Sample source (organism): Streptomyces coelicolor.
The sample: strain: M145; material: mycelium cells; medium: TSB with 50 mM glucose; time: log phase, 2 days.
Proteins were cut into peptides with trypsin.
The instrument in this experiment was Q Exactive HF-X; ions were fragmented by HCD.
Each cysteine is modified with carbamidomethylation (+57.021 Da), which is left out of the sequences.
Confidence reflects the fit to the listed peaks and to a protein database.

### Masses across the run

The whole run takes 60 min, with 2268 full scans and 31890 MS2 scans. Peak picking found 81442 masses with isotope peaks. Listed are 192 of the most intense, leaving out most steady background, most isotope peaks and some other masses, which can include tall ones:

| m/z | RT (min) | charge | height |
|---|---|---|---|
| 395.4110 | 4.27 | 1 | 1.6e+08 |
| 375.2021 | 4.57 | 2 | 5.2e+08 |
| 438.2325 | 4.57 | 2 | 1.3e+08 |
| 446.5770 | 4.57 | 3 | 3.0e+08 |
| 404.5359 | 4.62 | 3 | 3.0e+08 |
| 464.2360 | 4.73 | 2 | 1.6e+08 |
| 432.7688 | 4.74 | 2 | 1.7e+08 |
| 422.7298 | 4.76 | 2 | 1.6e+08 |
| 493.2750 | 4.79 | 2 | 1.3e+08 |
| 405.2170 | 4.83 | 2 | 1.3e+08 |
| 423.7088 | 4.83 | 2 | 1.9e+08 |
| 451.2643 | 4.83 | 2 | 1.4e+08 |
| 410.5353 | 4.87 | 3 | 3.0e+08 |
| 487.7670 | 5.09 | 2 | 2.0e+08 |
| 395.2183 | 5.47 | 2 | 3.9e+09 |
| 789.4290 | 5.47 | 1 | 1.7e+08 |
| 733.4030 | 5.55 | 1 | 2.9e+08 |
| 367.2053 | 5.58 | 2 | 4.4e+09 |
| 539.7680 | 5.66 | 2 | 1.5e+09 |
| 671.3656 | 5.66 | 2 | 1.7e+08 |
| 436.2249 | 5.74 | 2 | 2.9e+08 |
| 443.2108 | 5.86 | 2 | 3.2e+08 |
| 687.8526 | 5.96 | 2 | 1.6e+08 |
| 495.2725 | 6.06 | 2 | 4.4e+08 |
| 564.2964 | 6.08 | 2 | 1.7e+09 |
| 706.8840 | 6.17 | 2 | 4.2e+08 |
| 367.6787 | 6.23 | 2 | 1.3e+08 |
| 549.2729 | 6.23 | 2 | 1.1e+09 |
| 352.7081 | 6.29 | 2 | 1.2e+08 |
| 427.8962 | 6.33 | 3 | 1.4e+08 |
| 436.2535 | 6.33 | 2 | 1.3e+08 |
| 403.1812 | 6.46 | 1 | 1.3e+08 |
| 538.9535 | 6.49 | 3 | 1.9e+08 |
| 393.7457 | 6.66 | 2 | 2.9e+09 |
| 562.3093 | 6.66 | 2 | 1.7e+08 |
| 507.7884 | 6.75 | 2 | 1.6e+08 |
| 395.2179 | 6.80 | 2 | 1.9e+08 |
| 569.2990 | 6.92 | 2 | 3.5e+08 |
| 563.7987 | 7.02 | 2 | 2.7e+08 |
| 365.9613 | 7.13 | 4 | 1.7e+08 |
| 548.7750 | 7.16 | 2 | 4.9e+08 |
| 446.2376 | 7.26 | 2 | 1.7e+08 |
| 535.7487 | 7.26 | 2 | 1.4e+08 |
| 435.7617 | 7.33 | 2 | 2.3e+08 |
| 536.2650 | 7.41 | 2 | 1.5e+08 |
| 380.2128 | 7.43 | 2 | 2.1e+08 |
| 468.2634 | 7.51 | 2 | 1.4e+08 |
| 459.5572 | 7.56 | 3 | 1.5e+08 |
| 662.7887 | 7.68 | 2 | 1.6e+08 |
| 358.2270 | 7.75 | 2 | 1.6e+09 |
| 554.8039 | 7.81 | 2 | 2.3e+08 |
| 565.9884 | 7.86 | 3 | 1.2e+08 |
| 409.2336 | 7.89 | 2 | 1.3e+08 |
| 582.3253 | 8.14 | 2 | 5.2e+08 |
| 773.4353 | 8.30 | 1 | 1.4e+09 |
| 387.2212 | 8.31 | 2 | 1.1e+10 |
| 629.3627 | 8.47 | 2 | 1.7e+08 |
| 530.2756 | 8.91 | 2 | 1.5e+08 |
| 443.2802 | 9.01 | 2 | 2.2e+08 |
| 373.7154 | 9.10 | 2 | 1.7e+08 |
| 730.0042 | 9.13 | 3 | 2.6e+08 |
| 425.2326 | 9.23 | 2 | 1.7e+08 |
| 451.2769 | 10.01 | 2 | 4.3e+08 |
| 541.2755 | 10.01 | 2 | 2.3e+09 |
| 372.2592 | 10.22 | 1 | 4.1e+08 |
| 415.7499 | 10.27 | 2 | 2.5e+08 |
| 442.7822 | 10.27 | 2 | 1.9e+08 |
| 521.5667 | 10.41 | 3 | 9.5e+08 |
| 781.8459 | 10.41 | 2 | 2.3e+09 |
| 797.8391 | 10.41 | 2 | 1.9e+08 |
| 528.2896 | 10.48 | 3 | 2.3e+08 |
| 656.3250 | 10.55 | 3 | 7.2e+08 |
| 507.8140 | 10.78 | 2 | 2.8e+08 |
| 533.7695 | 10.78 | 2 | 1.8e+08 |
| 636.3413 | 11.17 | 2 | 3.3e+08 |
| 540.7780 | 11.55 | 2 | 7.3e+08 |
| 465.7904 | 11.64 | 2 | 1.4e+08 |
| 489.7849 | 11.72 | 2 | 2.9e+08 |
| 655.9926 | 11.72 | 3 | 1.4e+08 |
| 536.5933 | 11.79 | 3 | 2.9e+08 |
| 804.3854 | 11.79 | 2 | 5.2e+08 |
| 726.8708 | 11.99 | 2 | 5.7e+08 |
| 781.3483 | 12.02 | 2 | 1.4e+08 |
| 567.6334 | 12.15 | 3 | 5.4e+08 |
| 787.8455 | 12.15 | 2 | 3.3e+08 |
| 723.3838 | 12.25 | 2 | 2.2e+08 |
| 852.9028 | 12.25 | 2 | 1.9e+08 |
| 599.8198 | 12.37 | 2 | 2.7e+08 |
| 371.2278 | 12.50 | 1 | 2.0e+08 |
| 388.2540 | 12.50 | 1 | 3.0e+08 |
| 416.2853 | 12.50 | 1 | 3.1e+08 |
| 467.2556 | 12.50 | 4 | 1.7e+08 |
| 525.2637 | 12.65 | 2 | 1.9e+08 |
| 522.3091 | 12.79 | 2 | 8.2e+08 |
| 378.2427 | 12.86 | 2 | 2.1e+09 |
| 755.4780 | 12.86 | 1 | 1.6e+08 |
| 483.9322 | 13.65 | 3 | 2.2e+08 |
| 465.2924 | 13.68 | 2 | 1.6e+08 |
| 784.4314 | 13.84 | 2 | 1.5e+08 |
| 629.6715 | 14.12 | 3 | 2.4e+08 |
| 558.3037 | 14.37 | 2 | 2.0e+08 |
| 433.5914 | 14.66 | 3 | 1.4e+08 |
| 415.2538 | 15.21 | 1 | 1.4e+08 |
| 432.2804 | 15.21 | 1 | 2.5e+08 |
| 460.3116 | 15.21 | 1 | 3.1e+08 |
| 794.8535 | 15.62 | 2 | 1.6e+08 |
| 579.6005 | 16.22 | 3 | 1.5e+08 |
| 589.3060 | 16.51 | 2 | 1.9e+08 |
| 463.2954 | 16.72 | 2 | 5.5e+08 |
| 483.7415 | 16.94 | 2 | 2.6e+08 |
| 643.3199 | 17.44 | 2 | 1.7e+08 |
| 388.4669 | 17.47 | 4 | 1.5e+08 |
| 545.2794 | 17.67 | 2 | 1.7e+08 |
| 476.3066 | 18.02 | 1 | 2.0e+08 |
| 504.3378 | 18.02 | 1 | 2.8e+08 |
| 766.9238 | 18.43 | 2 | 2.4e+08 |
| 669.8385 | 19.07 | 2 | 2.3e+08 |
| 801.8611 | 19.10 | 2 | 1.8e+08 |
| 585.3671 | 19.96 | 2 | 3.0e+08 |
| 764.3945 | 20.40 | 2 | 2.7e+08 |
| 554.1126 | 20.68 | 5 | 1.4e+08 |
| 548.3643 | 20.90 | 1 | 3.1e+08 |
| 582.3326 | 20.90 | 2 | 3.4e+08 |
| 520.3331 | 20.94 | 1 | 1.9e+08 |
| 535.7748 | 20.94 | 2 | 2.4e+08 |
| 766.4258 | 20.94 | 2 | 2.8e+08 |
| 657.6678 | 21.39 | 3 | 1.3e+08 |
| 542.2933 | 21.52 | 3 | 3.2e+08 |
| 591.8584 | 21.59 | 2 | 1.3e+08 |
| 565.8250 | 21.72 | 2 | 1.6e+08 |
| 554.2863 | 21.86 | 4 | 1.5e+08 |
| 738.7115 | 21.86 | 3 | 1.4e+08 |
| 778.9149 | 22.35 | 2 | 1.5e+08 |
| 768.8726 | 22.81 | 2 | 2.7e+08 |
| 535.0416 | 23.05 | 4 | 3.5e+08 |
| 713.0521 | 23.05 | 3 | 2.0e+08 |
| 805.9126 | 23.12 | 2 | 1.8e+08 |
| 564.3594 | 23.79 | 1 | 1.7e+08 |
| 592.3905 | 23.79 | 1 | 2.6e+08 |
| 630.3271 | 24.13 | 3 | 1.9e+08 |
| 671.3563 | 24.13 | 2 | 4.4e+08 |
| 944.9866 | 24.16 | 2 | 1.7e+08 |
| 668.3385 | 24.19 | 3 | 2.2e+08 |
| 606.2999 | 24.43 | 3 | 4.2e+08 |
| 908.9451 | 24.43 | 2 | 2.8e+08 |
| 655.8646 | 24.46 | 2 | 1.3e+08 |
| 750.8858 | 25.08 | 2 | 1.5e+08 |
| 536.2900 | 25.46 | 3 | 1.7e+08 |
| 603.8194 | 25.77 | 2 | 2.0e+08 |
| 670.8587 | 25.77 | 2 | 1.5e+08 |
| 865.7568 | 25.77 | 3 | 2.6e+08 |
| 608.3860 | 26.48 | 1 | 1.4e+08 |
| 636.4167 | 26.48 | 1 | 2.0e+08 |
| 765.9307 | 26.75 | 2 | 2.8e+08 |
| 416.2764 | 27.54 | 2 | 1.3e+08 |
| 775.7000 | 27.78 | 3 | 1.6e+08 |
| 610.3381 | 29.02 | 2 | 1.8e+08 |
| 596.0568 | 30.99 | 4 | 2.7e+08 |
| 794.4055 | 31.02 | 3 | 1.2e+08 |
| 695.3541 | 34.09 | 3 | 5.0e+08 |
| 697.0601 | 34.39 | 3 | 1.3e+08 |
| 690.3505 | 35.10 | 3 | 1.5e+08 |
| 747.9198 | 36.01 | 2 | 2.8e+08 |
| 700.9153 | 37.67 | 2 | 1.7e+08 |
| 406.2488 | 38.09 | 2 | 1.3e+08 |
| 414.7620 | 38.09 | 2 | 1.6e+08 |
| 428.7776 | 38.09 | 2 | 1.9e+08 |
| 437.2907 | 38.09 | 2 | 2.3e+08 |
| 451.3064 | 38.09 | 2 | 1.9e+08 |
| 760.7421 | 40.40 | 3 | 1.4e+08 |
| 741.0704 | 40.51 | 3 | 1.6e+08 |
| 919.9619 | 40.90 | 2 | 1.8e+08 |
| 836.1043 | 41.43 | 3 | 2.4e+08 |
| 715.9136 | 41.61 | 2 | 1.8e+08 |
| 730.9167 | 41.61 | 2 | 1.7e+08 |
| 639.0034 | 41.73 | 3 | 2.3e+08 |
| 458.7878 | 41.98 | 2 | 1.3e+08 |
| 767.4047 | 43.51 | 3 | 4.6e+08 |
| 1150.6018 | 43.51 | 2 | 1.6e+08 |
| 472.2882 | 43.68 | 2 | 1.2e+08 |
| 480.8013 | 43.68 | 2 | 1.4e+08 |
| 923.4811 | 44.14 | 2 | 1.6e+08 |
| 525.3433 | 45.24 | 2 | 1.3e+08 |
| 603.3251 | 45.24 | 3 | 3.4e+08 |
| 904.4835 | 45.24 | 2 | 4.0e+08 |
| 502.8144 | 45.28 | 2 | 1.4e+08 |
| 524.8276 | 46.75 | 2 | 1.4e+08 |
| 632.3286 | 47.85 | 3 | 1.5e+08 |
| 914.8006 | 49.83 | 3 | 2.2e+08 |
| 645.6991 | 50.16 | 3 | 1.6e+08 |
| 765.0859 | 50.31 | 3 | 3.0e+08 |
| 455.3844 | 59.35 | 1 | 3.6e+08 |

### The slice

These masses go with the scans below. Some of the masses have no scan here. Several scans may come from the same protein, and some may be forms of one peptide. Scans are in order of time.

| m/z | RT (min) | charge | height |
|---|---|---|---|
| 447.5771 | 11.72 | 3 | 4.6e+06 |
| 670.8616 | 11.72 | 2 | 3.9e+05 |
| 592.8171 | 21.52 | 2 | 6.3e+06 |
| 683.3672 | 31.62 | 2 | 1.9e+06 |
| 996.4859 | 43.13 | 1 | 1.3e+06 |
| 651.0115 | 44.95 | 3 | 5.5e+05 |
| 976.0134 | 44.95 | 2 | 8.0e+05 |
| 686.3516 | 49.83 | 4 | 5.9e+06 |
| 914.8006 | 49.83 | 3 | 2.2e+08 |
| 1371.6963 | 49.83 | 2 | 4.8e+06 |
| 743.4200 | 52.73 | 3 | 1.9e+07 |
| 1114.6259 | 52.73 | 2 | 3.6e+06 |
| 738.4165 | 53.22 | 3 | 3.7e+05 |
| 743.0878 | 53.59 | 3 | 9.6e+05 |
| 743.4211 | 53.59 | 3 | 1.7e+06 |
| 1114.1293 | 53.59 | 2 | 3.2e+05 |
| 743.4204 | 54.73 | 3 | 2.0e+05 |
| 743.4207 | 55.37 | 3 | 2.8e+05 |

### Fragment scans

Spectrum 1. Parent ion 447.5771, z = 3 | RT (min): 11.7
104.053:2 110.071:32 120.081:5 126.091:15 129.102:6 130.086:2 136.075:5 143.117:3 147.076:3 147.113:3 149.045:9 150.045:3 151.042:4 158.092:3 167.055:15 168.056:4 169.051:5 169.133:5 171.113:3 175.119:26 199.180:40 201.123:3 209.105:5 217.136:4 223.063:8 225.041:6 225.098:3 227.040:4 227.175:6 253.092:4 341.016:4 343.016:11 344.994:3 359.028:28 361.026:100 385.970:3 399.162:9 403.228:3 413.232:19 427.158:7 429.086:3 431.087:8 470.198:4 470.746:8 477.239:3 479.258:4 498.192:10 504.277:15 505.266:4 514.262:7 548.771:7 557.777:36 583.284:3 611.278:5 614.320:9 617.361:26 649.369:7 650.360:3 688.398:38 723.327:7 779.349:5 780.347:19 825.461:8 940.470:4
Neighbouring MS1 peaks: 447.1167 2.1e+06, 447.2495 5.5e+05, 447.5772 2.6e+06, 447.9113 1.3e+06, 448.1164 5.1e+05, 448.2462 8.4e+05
Proposed peptides: {"IISSDHALTLDR": "99%"}
Protein: Dihydrolipoyl dehydrogenase (pdhL, Q9S2Q6)
Explained peaks:
- 175.119: y1
- 403.228: y3
- 504.277: y4
- 617.361: y5
- 688.398: y6
- 825.461: y7
- 413.232: y7^2+
- 470.746: y8^2+
- 514.262: y9^2+
- 557.777: y10^2+
- 614.320: y11^2+
- 227.175: b2
- 158.092: y1-NH3
- 548.771: y10-H2O^2+
- 199.180: a2
- 201.123: internal-IS
- 209.105: internal-HA
- 225.098: internal-DH-CO
- 253.092: internal-DH
- 427.158: internal-SSDH
- 110.071: H immonium

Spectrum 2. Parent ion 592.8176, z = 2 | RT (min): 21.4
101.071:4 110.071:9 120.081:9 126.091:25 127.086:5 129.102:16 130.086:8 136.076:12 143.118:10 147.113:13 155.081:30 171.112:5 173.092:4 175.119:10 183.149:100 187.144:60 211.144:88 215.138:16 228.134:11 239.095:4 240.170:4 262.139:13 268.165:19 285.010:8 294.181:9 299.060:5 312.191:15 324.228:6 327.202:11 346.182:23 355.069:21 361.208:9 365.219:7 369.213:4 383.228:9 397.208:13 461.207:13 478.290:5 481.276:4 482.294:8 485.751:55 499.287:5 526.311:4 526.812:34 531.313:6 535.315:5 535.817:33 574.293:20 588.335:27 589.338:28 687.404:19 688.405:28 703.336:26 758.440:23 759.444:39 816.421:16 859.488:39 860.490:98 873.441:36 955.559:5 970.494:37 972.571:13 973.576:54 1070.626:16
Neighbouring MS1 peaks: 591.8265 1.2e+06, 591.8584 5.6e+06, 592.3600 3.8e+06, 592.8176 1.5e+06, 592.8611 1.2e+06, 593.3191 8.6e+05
Proposed peptides: {"TLPGLEIDGNR": "99%"}
Protein: Dihydrolipoyl dehydrogenase (pdhL, Q9S2Q6)
Explained peaks:
- 175.119: y1
- 346.182: y3
- 461.207: y4
- 574.293: y5
- 703.336: y6
- 816.421: y7
- 873.441: y8
- 970.494: y9
- 485.751: y9^2+
- 215.138: b2
- 312.191: b3
- 369.213: b4
- 482.294: b5
- 294.181: b3-H2O
- 187.144: a2
- 268.165: internal-LPG
- 397.208: internal-PGLE

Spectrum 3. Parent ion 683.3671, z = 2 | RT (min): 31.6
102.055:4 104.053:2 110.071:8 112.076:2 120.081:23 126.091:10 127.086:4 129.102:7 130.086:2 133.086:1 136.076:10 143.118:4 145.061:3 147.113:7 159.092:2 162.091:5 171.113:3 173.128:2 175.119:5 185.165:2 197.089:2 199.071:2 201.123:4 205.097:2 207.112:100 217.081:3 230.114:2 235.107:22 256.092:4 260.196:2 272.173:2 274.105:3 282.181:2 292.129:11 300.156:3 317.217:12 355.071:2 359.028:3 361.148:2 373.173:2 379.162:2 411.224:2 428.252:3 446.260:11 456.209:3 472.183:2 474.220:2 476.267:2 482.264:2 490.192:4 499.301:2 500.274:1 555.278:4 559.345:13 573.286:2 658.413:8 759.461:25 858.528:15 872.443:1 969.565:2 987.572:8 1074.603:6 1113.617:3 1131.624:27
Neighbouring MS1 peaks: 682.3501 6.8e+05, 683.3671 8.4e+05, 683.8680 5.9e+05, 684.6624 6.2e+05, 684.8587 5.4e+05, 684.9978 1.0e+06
Proposed peptides: {"SFGSEVTVIEGLK": "99%"}
Protein: Dihydrolipoyl dehydrogenase (pdhL, Q9S2Q6)
Explained peaks:
- 147.113: y1
- 260.196: y2
- 317.217: y3
- 446.260: y4
- 559.345: y5
- 658.413: y6
- 759.461: y7
- 858.528: y8
- 987.572: y9
- 1074.603: y10
- 1131.624: y11
- 235.107: b2
- 292.129: b3
- 379.162: b4
- 129.102: y1-H2O
- 130.086: y1-NH3
- 428.252: y4-H2O
- 969.565: y9-H2O
- 1113.617: y11-H2O
- 361.148: b4-H2O
- 490.192: b5-H2O
- 207.112: a2
- 143.118: internal-GL-CO
- 145.061: internal-GS
- 171.113: internal-GL
- 173.128: internal-VT-CO
- 199.071: internal-SE-H2O
- 201.123: internal-VT
- 205.097: internal-FG
- 217.081: internal-SE
- 256.092: internal-GSE-H2O
- 274.105: internal-GSE
- 300.156: internal-IEG
- 373.173: internal-GSEV
- 102.055: E immonium
- 120.081: F immonium

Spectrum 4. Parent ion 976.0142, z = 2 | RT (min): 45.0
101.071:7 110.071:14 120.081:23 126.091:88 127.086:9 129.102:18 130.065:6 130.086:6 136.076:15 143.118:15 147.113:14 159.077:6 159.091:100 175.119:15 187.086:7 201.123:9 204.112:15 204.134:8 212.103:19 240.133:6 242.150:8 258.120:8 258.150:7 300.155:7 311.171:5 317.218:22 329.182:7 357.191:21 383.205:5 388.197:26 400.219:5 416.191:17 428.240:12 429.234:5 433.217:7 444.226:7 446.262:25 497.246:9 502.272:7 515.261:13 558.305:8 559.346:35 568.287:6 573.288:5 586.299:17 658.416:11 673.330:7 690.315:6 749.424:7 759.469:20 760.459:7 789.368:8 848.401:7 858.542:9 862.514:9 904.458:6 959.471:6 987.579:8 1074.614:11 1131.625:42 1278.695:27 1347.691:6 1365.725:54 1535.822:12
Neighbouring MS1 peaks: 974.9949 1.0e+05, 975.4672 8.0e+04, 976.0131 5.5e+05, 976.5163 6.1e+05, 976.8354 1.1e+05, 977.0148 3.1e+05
Relative to scan 3, the neutral mass is about 585.29 Da heavier. Shared peaks include that scan's y4, y5, y6, y7, y8, y9, y10 and y11.
Proposed peptides: {"ASAWK(ac)SFGSEVTVIEGLK": "99%"}
Protein: Dihydrolipoyl dehydrogenase (pdhL, Q9S2Q6)
Explained peaks:
- 147.113: y1
- 317.218: y3
- 446.262: y4
- 559.346: y5
- 658.416: y6
- 759.469: y7
- 858.542: y8
- 987.579: y9
- 1074.614: y10
- 1131.625: y11
- 1278.695: y12
- 1365.725: y13
- 1535.822: y14
- 159.077: b2
- 416.191: b4
- 586.299: b5
- 673.330: b6
- 129.102: y1-H2O
- 130.086: y1-NH3
- 429.234: y4-NH3
- 212.103: b3-H2O
- 568.287: b5-H2O
- 388.197: a4
- 558.305: a5
- 201.123: internal-VT
- 300.155: internal-IEG
- 357.191: internal-WK(ac)
- 444.226: internal-WK(ac)S
- 515.261: internal-SAWK(ac)
- 120.081: F immonium
- 126.091: K(ac)-NH3 immonium
- 143.118: K(ac) immonium
- 159.091: W immonium

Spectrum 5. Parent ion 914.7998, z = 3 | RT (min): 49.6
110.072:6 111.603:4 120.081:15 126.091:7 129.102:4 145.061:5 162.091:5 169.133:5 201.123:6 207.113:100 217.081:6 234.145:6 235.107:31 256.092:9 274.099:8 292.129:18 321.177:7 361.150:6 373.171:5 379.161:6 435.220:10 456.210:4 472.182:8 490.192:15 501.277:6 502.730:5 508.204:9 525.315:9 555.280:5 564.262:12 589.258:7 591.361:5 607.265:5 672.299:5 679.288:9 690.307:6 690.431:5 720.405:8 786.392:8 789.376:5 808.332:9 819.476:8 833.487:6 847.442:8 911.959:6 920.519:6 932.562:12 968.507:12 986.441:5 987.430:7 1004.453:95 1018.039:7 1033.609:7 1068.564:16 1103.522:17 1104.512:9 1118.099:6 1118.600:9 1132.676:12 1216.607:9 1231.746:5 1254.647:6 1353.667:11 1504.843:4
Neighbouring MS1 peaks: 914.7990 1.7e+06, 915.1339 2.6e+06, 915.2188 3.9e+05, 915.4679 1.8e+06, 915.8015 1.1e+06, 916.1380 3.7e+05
Against scan 3, the neutral mass is about 1376.66 Da heavier. Shared peaks include that scan's b2, b3 and b4.
Proposed peptides: {"SFGSEVTVIEGLK(ac)HLVPVEDENSSK": "99%"}
Protein: Dihydrolipoyl dehydrogenase (pdhL, Q9S2Q6)
Explained peaks:
- 234.145: y2
- 321.177: y3
- 435.220: y4
- 564.262: y5
- 679.288: y6
- 808.332: y7
- 1004.453: y9
- 502.730: y9^2+
- 1103.522: y10
- 1216.607: y11
- 1353.667: y12
- 847.442: y15^2+
- 911.959: y16^2+
- 968.507: y17^2+
- 1018.039: y18^2+
- 1068.564: y19^2+
- 1118.099: y20^2+
- 1254.647: y23^2+
- 235.107: b2
- 292.129: b3
- 379.161: b4
- 508.204: b5
- 129.102: y1-H2O
- 986.441: y9-H2O
- 987.430: y9-NH3
- 361.150: b4-H2O
- 490.192: b5-H2O
- 589.258: b6-H2O
- 690.307: b7-H2O
- 789.376: b8-H2O
- 207.113: a2
- 145.061: internal-GS
- 201.123: internal-VT
- 217.081: internal-SE
- 373.171: internal-GSEV
- 110.072: H immonium
- 120.081: F immonium
- 126.091: K(ac)-NH3 immonium
- 1118.600: y20^2+ M+1

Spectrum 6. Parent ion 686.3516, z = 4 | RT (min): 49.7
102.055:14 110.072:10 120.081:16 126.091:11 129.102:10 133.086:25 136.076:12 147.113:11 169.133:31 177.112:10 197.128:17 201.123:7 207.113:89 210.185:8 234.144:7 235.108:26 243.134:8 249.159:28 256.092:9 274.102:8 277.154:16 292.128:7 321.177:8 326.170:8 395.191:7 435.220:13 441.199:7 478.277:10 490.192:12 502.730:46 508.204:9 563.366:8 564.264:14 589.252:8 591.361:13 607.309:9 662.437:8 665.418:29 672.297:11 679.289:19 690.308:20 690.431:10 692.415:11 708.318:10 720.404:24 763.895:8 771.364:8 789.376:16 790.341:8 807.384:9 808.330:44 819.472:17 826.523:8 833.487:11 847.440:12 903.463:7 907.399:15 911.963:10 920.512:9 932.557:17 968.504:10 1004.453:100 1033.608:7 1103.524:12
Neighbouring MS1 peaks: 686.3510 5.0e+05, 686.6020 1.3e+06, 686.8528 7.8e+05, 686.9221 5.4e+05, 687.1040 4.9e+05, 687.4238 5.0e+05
Same neutral mass as scan 5, in a different charge state and at about the same time. Recurring here: scan 5's y6, y7, y9, y9^2+, y10, y15^2+, y16^2+ and y17^2+.
Proposed peptides: {"SFGSEVTVIEGLK(ac)HLVPVEDENSSK": "99%"}
Protein: Dihydrolipoyl dehydrogenase (pdhL, Q9S2Q6)
Explained peaks:
- 147.113: y1
- 234.144: y2
- 321.177: y3
- 435.220: y4
- 564.264: y5
- 679.289: y6
- 808.330: y7
- 907.399: y8
- 1004.453: y9
- 502.730: y9^2+
- 1103.524: y10
- 847.440: y15^2+
- 911.963: y16^2+
- 968.504: y17^2+
- 235.108: b2
- 292.128: b3
- 508.204: b5
- 708.318: b7
- 807.384: b8
- 763.895: b14^2+
- 129.102: y1-H2O
- 490.192: b5-H2O
- 690.308: b7-H2O
- 789.376: b8-H2O
- 207.113: a2
- 169.133: internal-VP-CO
- 197.128: internal-VP
- 201.123: internal-VT
- 243.134: internal-IE
- 256.092: internal-GSE-H2O
- 274.102: internal-GSE
- 326.170: internal-PVE
- 441.199: internal-PVED
- 478.277: internal-GLK(ac)H
- 102.055: E immonium
- 110.072: H immonium
- 120.081: F immonium
- 126.091: K(ac)-NH3 immonium

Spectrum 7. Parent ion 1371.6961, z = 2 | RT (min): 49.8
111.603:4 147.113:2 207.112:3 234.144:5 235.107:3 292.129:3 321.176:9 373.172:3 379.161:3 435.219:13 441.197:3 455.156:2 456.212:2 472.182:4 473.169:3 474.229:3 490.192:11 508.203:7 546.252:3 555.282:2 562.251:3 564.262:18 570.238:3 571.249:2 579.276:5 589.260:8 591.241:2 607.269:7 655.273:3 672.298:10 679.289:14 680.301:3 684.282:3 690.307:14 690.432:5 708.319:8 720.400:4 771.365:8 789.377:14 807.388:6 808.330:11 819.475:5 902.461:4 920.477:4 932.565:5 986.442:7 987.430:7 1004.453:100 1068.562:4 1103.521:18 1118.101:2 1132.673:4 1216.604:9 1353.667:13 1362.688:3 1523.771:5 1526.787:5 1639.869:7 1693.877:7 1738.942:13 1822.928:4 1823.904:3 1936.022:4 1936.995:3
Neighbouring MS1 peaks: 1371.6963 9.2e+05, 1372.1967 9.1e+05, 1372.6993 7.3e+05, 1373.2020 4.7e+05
Same neutral mass as scan 5, in a different charge state and at about the same time. Shared peaks include scan 5's y6, y7, y9, y10, y11, y12, y19^2+ and y20^2+.
Proposed peptides: {"SFGSEVTVIEGLK(ac)HLVPVEDENSSK": "99%"}
Protein: Dihydrolipoyl dehydrogenase (pdhL, Q9S2Q6)
Explained peaks:
- 147.113: y1
- 234.144: y2
- 321.176: y3
- 435.219: y4
- 564.262: y5
- 679.289: y6
- 808.330: y7
- 1004.453: y9
- 1103.521: y10
- 1216.604: y11
- 1353.667: y12
- 1523.771: y13
- 1693.877: y15
- 1822.928: y16
- 1068.562: y19^2+
- 1118.101: y20^2+
- 235.107: b2
- 292.129: b3
- 379.161: b4
- 508.203: b5
- 607.269: b6
- 708.319: b7
- 807.388: b8
- 920.477: b9
- 1526.787: b14
- 1639.869: b15
- 1738.942: b16
- 546.252: y5-H2O
- 986.442: y9-H2O
- 987.430: y9-NH3
- 490.192: b5-H2O
- 589.260: b6-H2O
- 690.307: b7-H2O
- 789.377: b8-H2O
- 902.461: b9-H2O
- 207.112: a2
- 579.276: a6
- 1362.688: precursor-H2O^2+
- 373.172: internal-GSEV
- 441.197: internal-PVED
- 570.238: internal-PVEDE
- 684.282: internal-PVEDEN

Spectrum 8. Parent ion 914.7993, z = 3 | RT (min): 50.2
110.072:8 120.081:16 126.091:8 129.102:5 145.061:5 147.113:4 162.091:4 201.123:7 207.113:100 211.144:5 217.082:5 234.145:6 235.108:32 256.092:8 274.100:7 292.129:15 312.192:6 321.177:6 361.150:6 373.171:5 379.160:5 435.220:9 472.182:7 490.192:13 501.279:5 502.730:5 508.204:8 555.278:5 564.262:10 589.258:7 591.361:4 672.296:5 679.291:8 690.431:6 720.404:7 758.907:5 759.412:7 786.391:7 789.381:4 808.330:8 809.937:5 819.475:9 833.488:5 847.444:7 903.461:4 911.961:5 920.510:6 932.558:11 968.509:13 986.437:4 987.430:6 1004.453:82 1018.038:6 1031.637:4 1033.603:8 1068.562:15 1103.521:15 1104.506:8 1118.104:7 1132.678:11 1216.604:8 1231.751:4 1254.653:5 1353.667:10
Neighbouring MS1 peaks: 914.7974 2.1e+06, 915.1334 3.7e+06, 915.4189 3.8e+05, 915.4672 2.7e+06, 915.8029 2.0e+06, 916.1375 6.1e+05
Same neutral mass as scan 6, at another charge and at about the same time. The peaks in common include that scan's y6, y7, y9, y9^2+, y10, y15^2+, y16^2+ and y17^2+.
Proposed peptides: {"SFGSEVTVIEGLK(ac)HLVPVEDENSSK": "99%"}
Protein: Dihydrolipoyl dehydrogenase (pdhL, Q9S2Q6)
Explained peaks:
- 147.113: y1
- 234.145: y2
- 321.177: y3
- 435.220: y4
- 564.262: y5
- 679.291: y6
- 808.330: y7
- 1004.453: y9
- 502.730: y9^2+
- 1103.521: y10
- 1216.604: y11
- 1353.667: y12
- 847.444: y15^2+
- 911.961: y16^2+
- 968.509: y17^2+
- 1018.038: y18^2+
- 1068.562: y19^2+
- 1118.104: y20^2+
- 1254.653: y23^2+
- 235.108: b2
- 292.129: b3
- 379.160: b4
- 508.204: b5
- 129.102: y1-H2O
- 986.437: y9-H2O
- 987.430: y9-NH3
- 361.150: b4-H2O
- 490.192: b5-H2O
- 589.258: b6-H2O
- 789.381: b8-H2O
- 207.113: a2
- 145.061: internal-GS
- 201.123: internal-VT
- 217.082: internal-SE
- 373.171: internal-GSEV
- 110.072: H immonium
- 120.081: F immonium
- 126.091: K(ac)-NH3 immonium

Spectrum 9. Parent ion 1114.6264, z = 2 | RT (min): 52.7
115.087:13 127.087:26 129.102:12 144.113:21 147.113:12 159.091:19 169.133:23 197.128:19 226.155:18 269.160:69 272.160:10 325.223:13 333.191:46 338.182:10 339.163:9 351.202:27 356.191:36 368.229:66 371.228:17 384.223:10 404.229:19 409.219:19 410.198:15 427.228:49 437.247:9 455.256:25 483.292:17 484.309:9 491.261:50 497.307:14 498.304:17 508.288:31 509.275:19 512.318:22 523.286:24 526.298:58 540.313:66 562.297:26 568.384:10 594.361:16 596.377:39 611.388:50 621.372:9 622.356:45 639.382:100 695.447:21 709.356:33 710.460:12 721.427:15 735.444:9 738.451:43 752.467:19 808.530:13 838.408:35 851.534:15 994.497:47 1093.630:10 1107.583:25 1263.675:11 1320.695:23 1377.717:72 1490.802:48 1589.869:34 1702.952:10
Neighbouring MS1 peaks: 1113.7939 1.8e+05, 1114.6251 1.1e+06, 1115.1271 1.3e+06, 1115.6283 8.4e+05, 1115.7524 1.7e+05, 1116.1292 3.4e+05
Proposed peptides: {"VPK(carb)SAIVLGGGVIGVEFASAWK": "90%"}
Protein: Dihydrolipoyl dehydrogenase (pdhL, Q9S2Q6)
Explained peaks:
- 147.113: y1
- 333.191: y2
- 404.229: y3
- 491.261: y4
- 562.297: y5
- 838.408: y7
- 994.497: y9
- 1107.583: y10
- 1263.675: y12
- 1320.695: y13
- 1377.717: y14
- 1490.802: y15
- 1589.869: y16
- 1702.952: y17
- 197.128: b2
- 368.229: b3
- 455.256: b4
- 526.298: b5
- 639.382: b6
- 738.451: b7
- 851.534: b8
- 129.102: y1-H2O
- 351.202: b3-NH3
- 437.247: b4-H2O
- 508.288: b5-H2O
- 509.275: b5-NH3
- 621.372: b6-H2O
- 622.356: b6-NH3
- 721.427: b7-NH3
- 169.133: a2
- 498.304: a5
- 611.388: a6
- 710.460: a7
- 269.160: internal-PK(carb)
- 272.160: internal-SAI
- 338.182: internal-PK(carb)S-H2O
- 356.191: internal-PK(carb)S
- 371.228: internal-SAIV
- 427.228: internal-PK(carb)SA
- 540.313: internal-PK(carb)SAI
- 159.091: W immonium

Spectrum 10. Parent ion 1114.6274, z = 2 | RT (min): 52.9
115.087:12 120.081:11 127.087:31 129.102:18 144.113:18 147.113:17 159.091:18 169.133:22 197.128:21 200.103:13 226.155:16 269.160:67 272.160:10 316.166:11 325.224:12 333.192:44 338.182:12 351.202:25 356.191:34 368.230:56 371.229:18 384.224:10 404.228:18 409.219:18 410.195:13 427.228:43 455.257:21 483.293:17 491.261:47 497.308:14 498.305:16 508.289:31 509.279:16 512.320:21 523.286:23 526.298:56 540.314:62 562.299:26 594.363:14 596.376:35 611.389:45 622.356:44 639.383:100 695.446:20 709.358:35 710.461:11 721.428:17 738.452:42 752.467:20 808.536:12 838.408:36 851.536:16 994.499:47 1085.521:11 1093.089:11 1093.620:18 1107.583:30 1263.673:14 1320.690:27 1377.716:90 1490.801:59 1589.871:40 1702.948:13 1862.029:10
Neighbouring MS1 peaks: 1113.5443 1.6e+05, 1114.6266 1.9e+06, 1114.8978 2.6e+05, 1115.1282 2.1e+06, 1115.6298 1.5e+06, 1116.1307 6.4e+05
The same precursor as scan 9 and at about the same time. The peaks in common include that scan's y9, y10, y12, y13, y14, y15, y16 and y17.
Proposed peptides: {"VPK(carb)SAIVLGGGVIGVEFASAWK": "90%"}
Protein: Dihydrolipoyl dehydrogenase (pdhL, Q9S2Q6)
Explained peaks:
- 147.113: y1
- 333.192: y2
- 404.228: y3
- 491.261: y4
- 562.299: y5
- 838.408: y7
- 994.499: y9
- 1107.583: y10
- 1263.673: y12
- 1320.690: y13
- 1377.716: y14
- 1490.801: y15
- 1589.871: y16
- 1702.948: y17
- 197.128: b2
- 368.230: b3
- 455.257: b4
- 526.298: b5
- 639.383: b6
- 738.452: b7
- 851.536: b8
- 129.102: y1-H2O
- 316.166: y2-NH3
- 351.202: b3-NH3
- 508.289: b5-H2O
- 622.356: b6-NH3
- 721.428: b7-NH3
- 169.133: a2
- 498.305: a5
- 611.389: a6
- 269.160: internal-PK(carb)
- 272.160: internal-SAI
- 338.182: internal-PK(carb)S-H2O
- 356.191: internal-PK(carb)S
- 371.229: internal-SAIV
- 427.228: internal-PK(carb)SA
- 540.314: internal-PK(carb)SAI
- 120.081: F immonium
- 159.091: W immonium

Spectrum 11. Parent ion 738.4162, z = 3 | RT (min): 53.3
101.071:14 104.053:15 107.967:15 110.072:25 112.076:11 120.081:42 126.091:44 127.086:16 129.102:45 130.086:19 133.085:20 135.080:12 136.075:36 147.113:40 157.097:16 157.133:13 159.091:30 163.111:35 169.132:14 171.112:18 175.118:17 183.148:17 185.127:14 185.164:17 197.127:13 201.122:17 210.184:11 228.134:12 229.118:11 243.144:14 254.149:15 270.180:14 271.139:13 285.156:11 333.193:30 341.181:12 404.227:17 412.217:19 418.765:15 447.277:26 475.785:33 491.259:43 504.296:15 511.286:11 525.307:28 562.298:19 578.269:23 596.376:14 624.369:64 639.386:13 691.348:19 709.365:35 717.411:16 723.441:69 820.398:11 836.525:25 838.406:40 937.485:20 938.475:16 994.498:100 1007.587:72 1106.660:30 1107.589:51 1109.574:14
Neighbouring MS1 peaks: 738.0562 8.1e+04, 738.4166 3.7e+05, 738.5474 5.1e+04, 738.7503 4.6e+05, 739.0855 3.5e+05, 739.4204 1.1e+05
Proposed peptides: {"VPKS(fo)AIVLGGGVIGVEFASAWK": "35%", "VPK(fo)SAIVLGGGVIGVEFASAWK": "20%", "another sequence or form": "45%"}
Protein: Dihydrolipoyl dehydrogenase (pdhL, Q9S2Q6), if the peptide is right
Explained peaks (best match):
- 147.113: y1
- 333.193: y2
- 404.227: y3
- 491.259: y4
- 562.298: y5
- 709.365: y6
- 838.406: y7
- 937.485: y8
- 994.498: y9
- 1107.589: y10
- 197.127: b2
- 511.286: b5
- 624.369: b6
- 723.441: b7
- 836.525: b8
- 418.765: b8^2+
- 447.277: b9^2+
- 475.785: b10^2+
- 1007.587: b11
- 504.296: b11^2+
- 1106.660: b12
- 129.102: y1-H2O
- 130.086: y1-NH3
- 691.348: y6-H2O
- 820.398: y7-H2O
- 169.132: a2
- 596.376: a6
- 157.097: internal-GV
- 157.133: internal-AI-CO
- 171.112: internal-LG
- 185.127: internal-AI
- 201.122: internal-VE-CO
- 228.134: internal-LGG
- 229.118: internal-VE
- 270.180: internal-VLG
- 271.139: internal-GGGV
- 285.156: internal-LGGG
- 341.181: internal-PKS(fo)
- 412.217: internal-PKS(fo)A
- 120.081: F immonium
- 159.091: W immonium

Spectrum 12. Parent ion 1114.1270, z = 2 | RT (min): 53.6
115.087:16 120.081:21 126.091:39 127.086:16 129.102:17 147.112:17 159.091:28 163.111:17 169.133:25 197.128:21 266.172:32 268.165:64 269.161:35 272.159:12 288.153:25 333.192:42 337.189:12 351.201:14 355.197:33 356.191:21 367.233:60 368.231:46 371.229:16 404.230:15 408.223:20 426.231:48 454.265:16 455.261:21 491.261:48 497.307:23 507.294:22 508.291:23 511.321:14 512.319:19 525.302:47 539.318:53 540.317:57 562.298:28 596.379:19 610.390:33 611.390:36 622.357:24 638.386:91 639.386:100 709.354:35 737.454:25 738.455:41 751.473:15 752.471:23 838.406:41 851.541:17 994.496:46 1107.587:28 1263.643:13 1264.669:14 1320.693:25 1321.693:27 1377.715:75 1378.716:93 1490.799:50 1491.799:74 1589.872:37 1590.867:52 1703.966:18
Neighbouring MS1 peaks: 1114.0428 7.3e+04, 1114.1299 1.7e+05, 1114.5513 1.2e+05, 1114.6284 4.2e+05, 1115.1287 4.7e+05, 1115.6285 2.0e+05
Against scan 9, the neutral mass is about 1.00 Da lighter. The peaks in common include that scan's y5, y7, y9, y10, y13, y14, y15 and y16. Moved by the same mass: that scan's b3 to 367.233, b4 to 454.265, b5 to 525.302, b6 to 638.386, b7 to 737.454.
Proposed peptides: {"VPK(ac)SAIVLGGGVIGVEFASAWK": "99%"}
Protein: Dihydrolipoyl dehydrogenase (pdhL, Q9S2Q6)
Explained peaks:
- 147.112: y1
- 333.192: y2
- 404.230: y3
- 491.261: y4
- 562.298: y5
- 838.406: y7
- 994.496: y9
- 1107.587: y10
- 1320.693: y13
- 1377.715: y14
- 1490.799: y15
- 1589.872: y16
- 197.128: b2
- 367.233: b3
- 454.265: b4
- 525.302: b5
- 638.386: b6
- 737.454: b7
- 129.102: y1-H2O
- 507.294: b5-H2O
- 169.133: a2
- 497.307: a5
- 610.390: a6
- 272.159: internal-SAI
- 337.189: internal-PK(ac)S-H2O
- 355.197: internal-PK(ac)S
- 371.229: internal-SAIV
- 426.231: internal-PK(ac)SA
- 539.318: internal-PK(ac)SAI
- 120.081: F immonium
- 126.091: K(ac)-NH3 immonium
- 159.091: W immonium
- 1321.693: y13 M+1
- 1378.716: y14 M+1
- 1491.799: y15 M+1
- 1590.867: y16 M+1

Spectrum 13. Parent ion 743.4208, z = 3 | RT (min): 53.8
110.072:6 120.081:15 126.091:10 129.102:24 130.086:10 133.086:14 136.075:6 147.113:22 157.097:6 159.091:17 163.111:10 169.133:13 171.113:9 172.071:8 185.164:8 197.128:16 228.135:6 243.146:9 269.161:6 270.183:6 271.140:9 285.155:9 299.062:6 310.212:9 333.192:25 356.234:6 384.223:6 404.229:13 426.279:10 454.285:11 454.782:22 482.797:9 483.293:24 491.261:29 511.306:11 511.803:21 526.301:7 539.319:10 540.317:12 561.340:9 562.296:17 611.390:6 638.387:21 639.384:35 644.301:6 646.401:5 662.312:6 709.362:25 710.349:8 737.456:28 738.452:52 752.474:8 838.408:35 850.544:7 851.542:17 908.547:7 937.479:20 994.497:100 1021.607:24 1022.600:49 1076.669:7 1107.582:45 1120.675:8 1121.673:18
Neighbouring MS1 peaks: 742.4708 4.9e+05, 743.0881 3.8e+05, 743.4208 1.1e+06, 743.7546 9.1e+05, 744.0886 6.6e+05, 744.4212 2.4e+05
Same neutral mass as scan 10, at another charge. A modification may sit on another residue here, which would move the fragments between the two sites. Recurring here: that scan's y1, y2, y3, y4, y5, y7, y9 and y10.
Proposed peptides: {"(carb)-VPKSAIVLGGGVIGVEFASAWK": "65%", "another sequence or form": "35%"}
Protein: Dihydrolipoyl dehydrogenase (pdhL, Q9S2Q6), if the peptide is right
Explained peaks:
- 147.113: y1
- 333.192: y2
- 404.229: y3
- 491.261: y4
- 562.296: y5
- 709.362: y6
- 838.408: y7
- 937.479: y8
- 994.497: y9
- 1107.582: y10
- 228.135: b4^2+
- 526.301: b5
- 639.384: b6
- 738.452: b7
- 851.542: b8
- 908.547: b9
- 454.782: b9^2+
- 483.293: b10^2+
- 1022.600: b11
- 511.803: b11^2+
- 1121.673: b12
- 561.340: b12^2+
- 129.102: y1-H2O
- 130.086: y1-NH3
- 611.390: a6
- 157.097: internal-GV
- 171.113: internal-LG
- 172.071: internal-GGG
- 270.183: internal-VLG
- 271.140: internal-GGGV
- 285.155: internal-LGGG
- 384.223: internal-PKSA
- 120.081: F immonium
- 159.091: W immonium

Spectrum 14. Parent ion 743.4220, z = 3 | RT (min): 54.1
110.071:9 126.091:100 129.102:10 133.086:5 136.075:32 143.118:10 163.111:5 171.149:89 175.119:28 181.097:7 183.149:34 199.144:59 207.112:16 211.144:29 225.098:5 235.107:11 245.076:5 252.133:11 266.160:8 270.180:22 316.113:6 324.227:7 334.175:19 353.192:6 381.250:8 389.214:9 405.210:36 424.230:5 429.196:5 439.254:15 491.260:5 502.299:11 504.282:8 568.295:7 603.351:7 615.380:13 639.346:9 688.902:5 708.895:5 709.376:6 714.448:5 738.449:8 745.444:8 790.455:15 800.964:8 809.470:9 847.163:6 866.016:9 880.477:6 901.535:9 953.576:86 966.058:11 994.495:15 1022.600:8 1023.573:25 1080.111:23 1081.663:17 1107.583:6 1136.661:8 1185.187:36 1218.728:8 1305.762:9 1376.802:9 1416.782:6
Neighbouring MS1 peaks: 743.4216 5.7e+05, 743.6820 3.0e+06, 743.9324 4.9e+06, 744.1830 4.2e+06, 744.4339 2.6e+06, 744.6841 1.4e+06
Proposed peptides: {"VPK(carb)SAIVLGGGVIGVEFASAWK": "35%", "another sequence or form": "65%"}
Protein: Dihydrolipoyl dehydrogenase (pdhL, Q9S2Q6), if the peptide is right
Explained peaks:
- 491.260: y4
- 994.495: y9
- 1107.583: y10
- 738.449: b7
- 1022.600: b11
- 129.102: y1-H2O

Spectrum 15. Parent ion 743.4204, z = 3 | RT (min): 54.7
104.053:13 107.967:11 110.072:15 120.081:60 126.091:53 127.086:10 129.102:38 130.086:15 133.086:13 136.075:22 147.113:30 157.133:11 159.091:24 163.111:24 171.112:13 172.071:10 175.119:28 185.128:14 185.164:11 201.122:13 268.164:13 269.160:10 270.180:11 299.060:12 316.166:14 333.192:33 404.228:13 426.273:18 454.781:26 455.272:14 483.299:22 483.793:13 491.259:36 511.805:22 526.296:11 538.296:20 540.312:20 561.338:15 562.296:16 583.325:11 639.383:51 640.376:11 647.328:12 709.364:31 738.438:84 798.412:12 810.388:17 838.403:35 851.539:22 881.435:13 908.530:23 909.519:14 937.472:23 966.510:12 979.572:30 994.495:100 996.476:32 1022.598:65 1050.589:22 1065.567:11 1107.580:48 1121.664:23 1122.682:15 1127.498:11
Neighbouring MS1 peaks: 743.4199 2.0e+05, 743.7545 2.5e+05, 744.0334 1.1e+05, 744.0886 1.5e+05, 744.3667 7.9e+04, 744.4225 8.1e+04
Same neutral mass as scan 10, in a different charge state, but 2 min later. A modification may sit on another residue here, which would move the fragments between the two sites. Shared peaks include that scan's y1, y2, y3, y4, y5, y7, y9 and y10.
Proposed peptides: {"(carb)-VPKSAIVLGGGVIGVEFASAWK": "70%", "another sequence or form": "30%"}
Protein: Dihydrolipoyl dehydrogenase (pdhL, Q9S2Q6), if the peptide is right
Explained peaks:
- 147.113: y1
- 333.192: y2
- 404.228: y3
- 491.259: y4
- 562.296: y5
- 709.364: y6
- 838.403: y7
- 937.472: y8
- 994.495: y9
- 1107.580: y10
- 526.296: b5
- 639.383: b6
- 738.438: b7
- 851.539: b8
- 426.273: b8^2+
- 454.781: b9^2+
- 1022.598: b11
- 511.805: b11^2+
- 1121.664: b12
- 561.338: b12^2+
- 129.102: y1-H2O
- 130.086: y1-NH3
- 316.166: y2-NH3
- 157.133: internal-AI-CO
- 171.112: internal-LG
- 172.071: internal-GGG
- 185.128: internal-AI
- 270.180: internal-VLG
- 120.081: F immonium
- 159.091: W immonium

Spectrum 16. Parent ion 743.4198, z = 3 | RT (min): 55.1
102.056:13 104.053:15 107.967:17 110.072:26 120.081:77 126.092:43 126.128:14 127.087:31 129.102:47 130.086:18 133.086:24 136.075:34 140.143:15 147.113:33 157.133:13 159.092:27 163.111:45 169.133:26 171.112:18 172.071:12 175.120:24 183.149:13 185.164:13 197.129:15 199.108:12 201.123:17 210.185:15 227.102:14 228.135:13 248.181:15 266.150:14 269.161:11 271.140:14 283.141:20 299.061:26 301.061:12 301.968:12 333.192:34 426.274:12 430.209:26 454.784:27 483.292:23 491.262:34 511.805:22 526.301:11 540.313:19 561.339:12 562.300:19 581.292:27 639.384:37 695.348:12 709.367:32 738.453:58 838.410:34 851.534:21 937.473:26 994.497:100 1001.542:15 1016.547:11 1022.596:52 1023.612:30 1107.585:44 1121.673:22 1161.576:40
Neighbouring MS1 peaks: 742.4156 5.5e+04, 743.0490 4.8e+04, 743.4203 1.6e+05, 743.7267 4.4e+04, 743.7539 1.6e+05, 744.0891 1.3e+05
Proposed peptides: {"(carb)-VPKSAIVLGGGVIGVEFASAWK": "25%", "another sequence or form": "75%"}
Protein: Dihydrolipoyl dehydrogenase (pdhL, Q9S2Q6), if the peptide is right
Explained peaks:
- 147.113: y1
- 333.192: y2
- 491.262: y4
- 562.300: y5
- 709.367: y6
- 838.410: y7
- 937.473: y8
- 994.497: y9
- 1107.585: y10
- 228.135: b4^2+
- 526.301: b5
- 639.384: b6
- 738.453: b7
- 851.534: b8
- 426.274: b8^2+
- 454.784: b9^2+
- 483.292: b10^2+
- 1022.596: b11
- 511.805: b11^2+
- 1121.673: b12
- 561.339: b12^2+
- 129.102: y1-H2O
- 130.086: y1-NH3
- 171.112: internal-LG
- 172.071: internal-GGG
- 271.140: internal-GGGV
- 102.056: E immonium
- 120.081: F immonium
- 159.092: W immonium

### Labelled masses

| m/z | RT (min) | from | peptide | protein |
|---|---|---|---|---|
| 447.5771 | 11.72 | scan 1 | IISSDHALTLDR | pdhL |
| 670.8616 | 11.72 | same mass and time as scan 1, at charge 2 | IISSDHALTLDR | pdhL |
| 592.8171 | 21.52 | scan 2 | TLPGLEIDGNR | pdhL |
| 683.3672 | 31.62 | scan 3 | SFGSEVTVIEGLK | pdhL |
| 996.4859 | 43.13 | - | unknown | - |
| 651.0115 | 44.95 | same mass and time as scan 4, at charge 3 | ASAWK(ac)SFGSEVTVIEGLK | pdhL |
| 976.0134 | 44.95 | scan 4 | ASAWK(ac)SFGSEVTVIEGLK | pdhL |
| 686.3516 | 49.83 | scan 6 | SFGSEVTVIEGLK(ac)HLVPVEDENSSK | pdhL |
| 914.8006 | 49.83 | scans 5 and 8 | SFGSEVTVIEGLK(ac)HLVPVEDENSSK | pdhL |
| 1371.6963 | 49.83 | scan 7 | SFGSEVTVIEGLK(ac)HLVPVEDENSSK | pdhL |
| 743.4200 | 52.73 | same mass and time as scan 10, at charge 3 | VPK(carb)SAIVLGGGVIGVEFASAWK | pdhL |
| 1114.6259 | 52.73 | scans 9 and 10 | VPK(carb)SAIVLGGGVIGVEFASAWK | pdhL |
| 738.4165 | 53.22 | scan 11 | VPKS(fo)AIVLGGGVIGVEFASAWK (only a guess) | pdhL, if the peptide is right |
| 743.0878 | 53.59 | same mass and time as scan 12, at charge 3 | VPK(ac)SAIVLGGGVIGVEFASAWK | pdhL |
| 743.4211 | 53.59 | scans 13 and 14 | (carb)-VPKSAIVLGGGVIGVEFASAWK (uncertain) | pdhL, if the peptide is right |
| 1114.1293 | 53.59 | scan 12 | VPK(ac)SAIVLGGGVIGVEFASAWK | pdhL |
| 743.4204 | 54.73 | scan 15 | (carb)-VPKSAIVLGGGVIGVEFASAWK (uncertain) | pdhL, if the peptide is right |
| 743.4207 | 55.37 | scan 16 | (carb)-VPKSAIVLGGGVIGVEFASAWK (only a guess) | pdhL, if the peptide is right |

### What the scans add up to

- Scans 1, 2, 3, 4, 5, 6, 7, 8, 9, 10 and 12: 6 peptides of Dihydrolipoyl dehydrogenase (pdhL, Q9S2Q6). These scans cover residues 172-241 of its 486 residues. Scans 11, 13, 14, 15 and 16 may belong here too.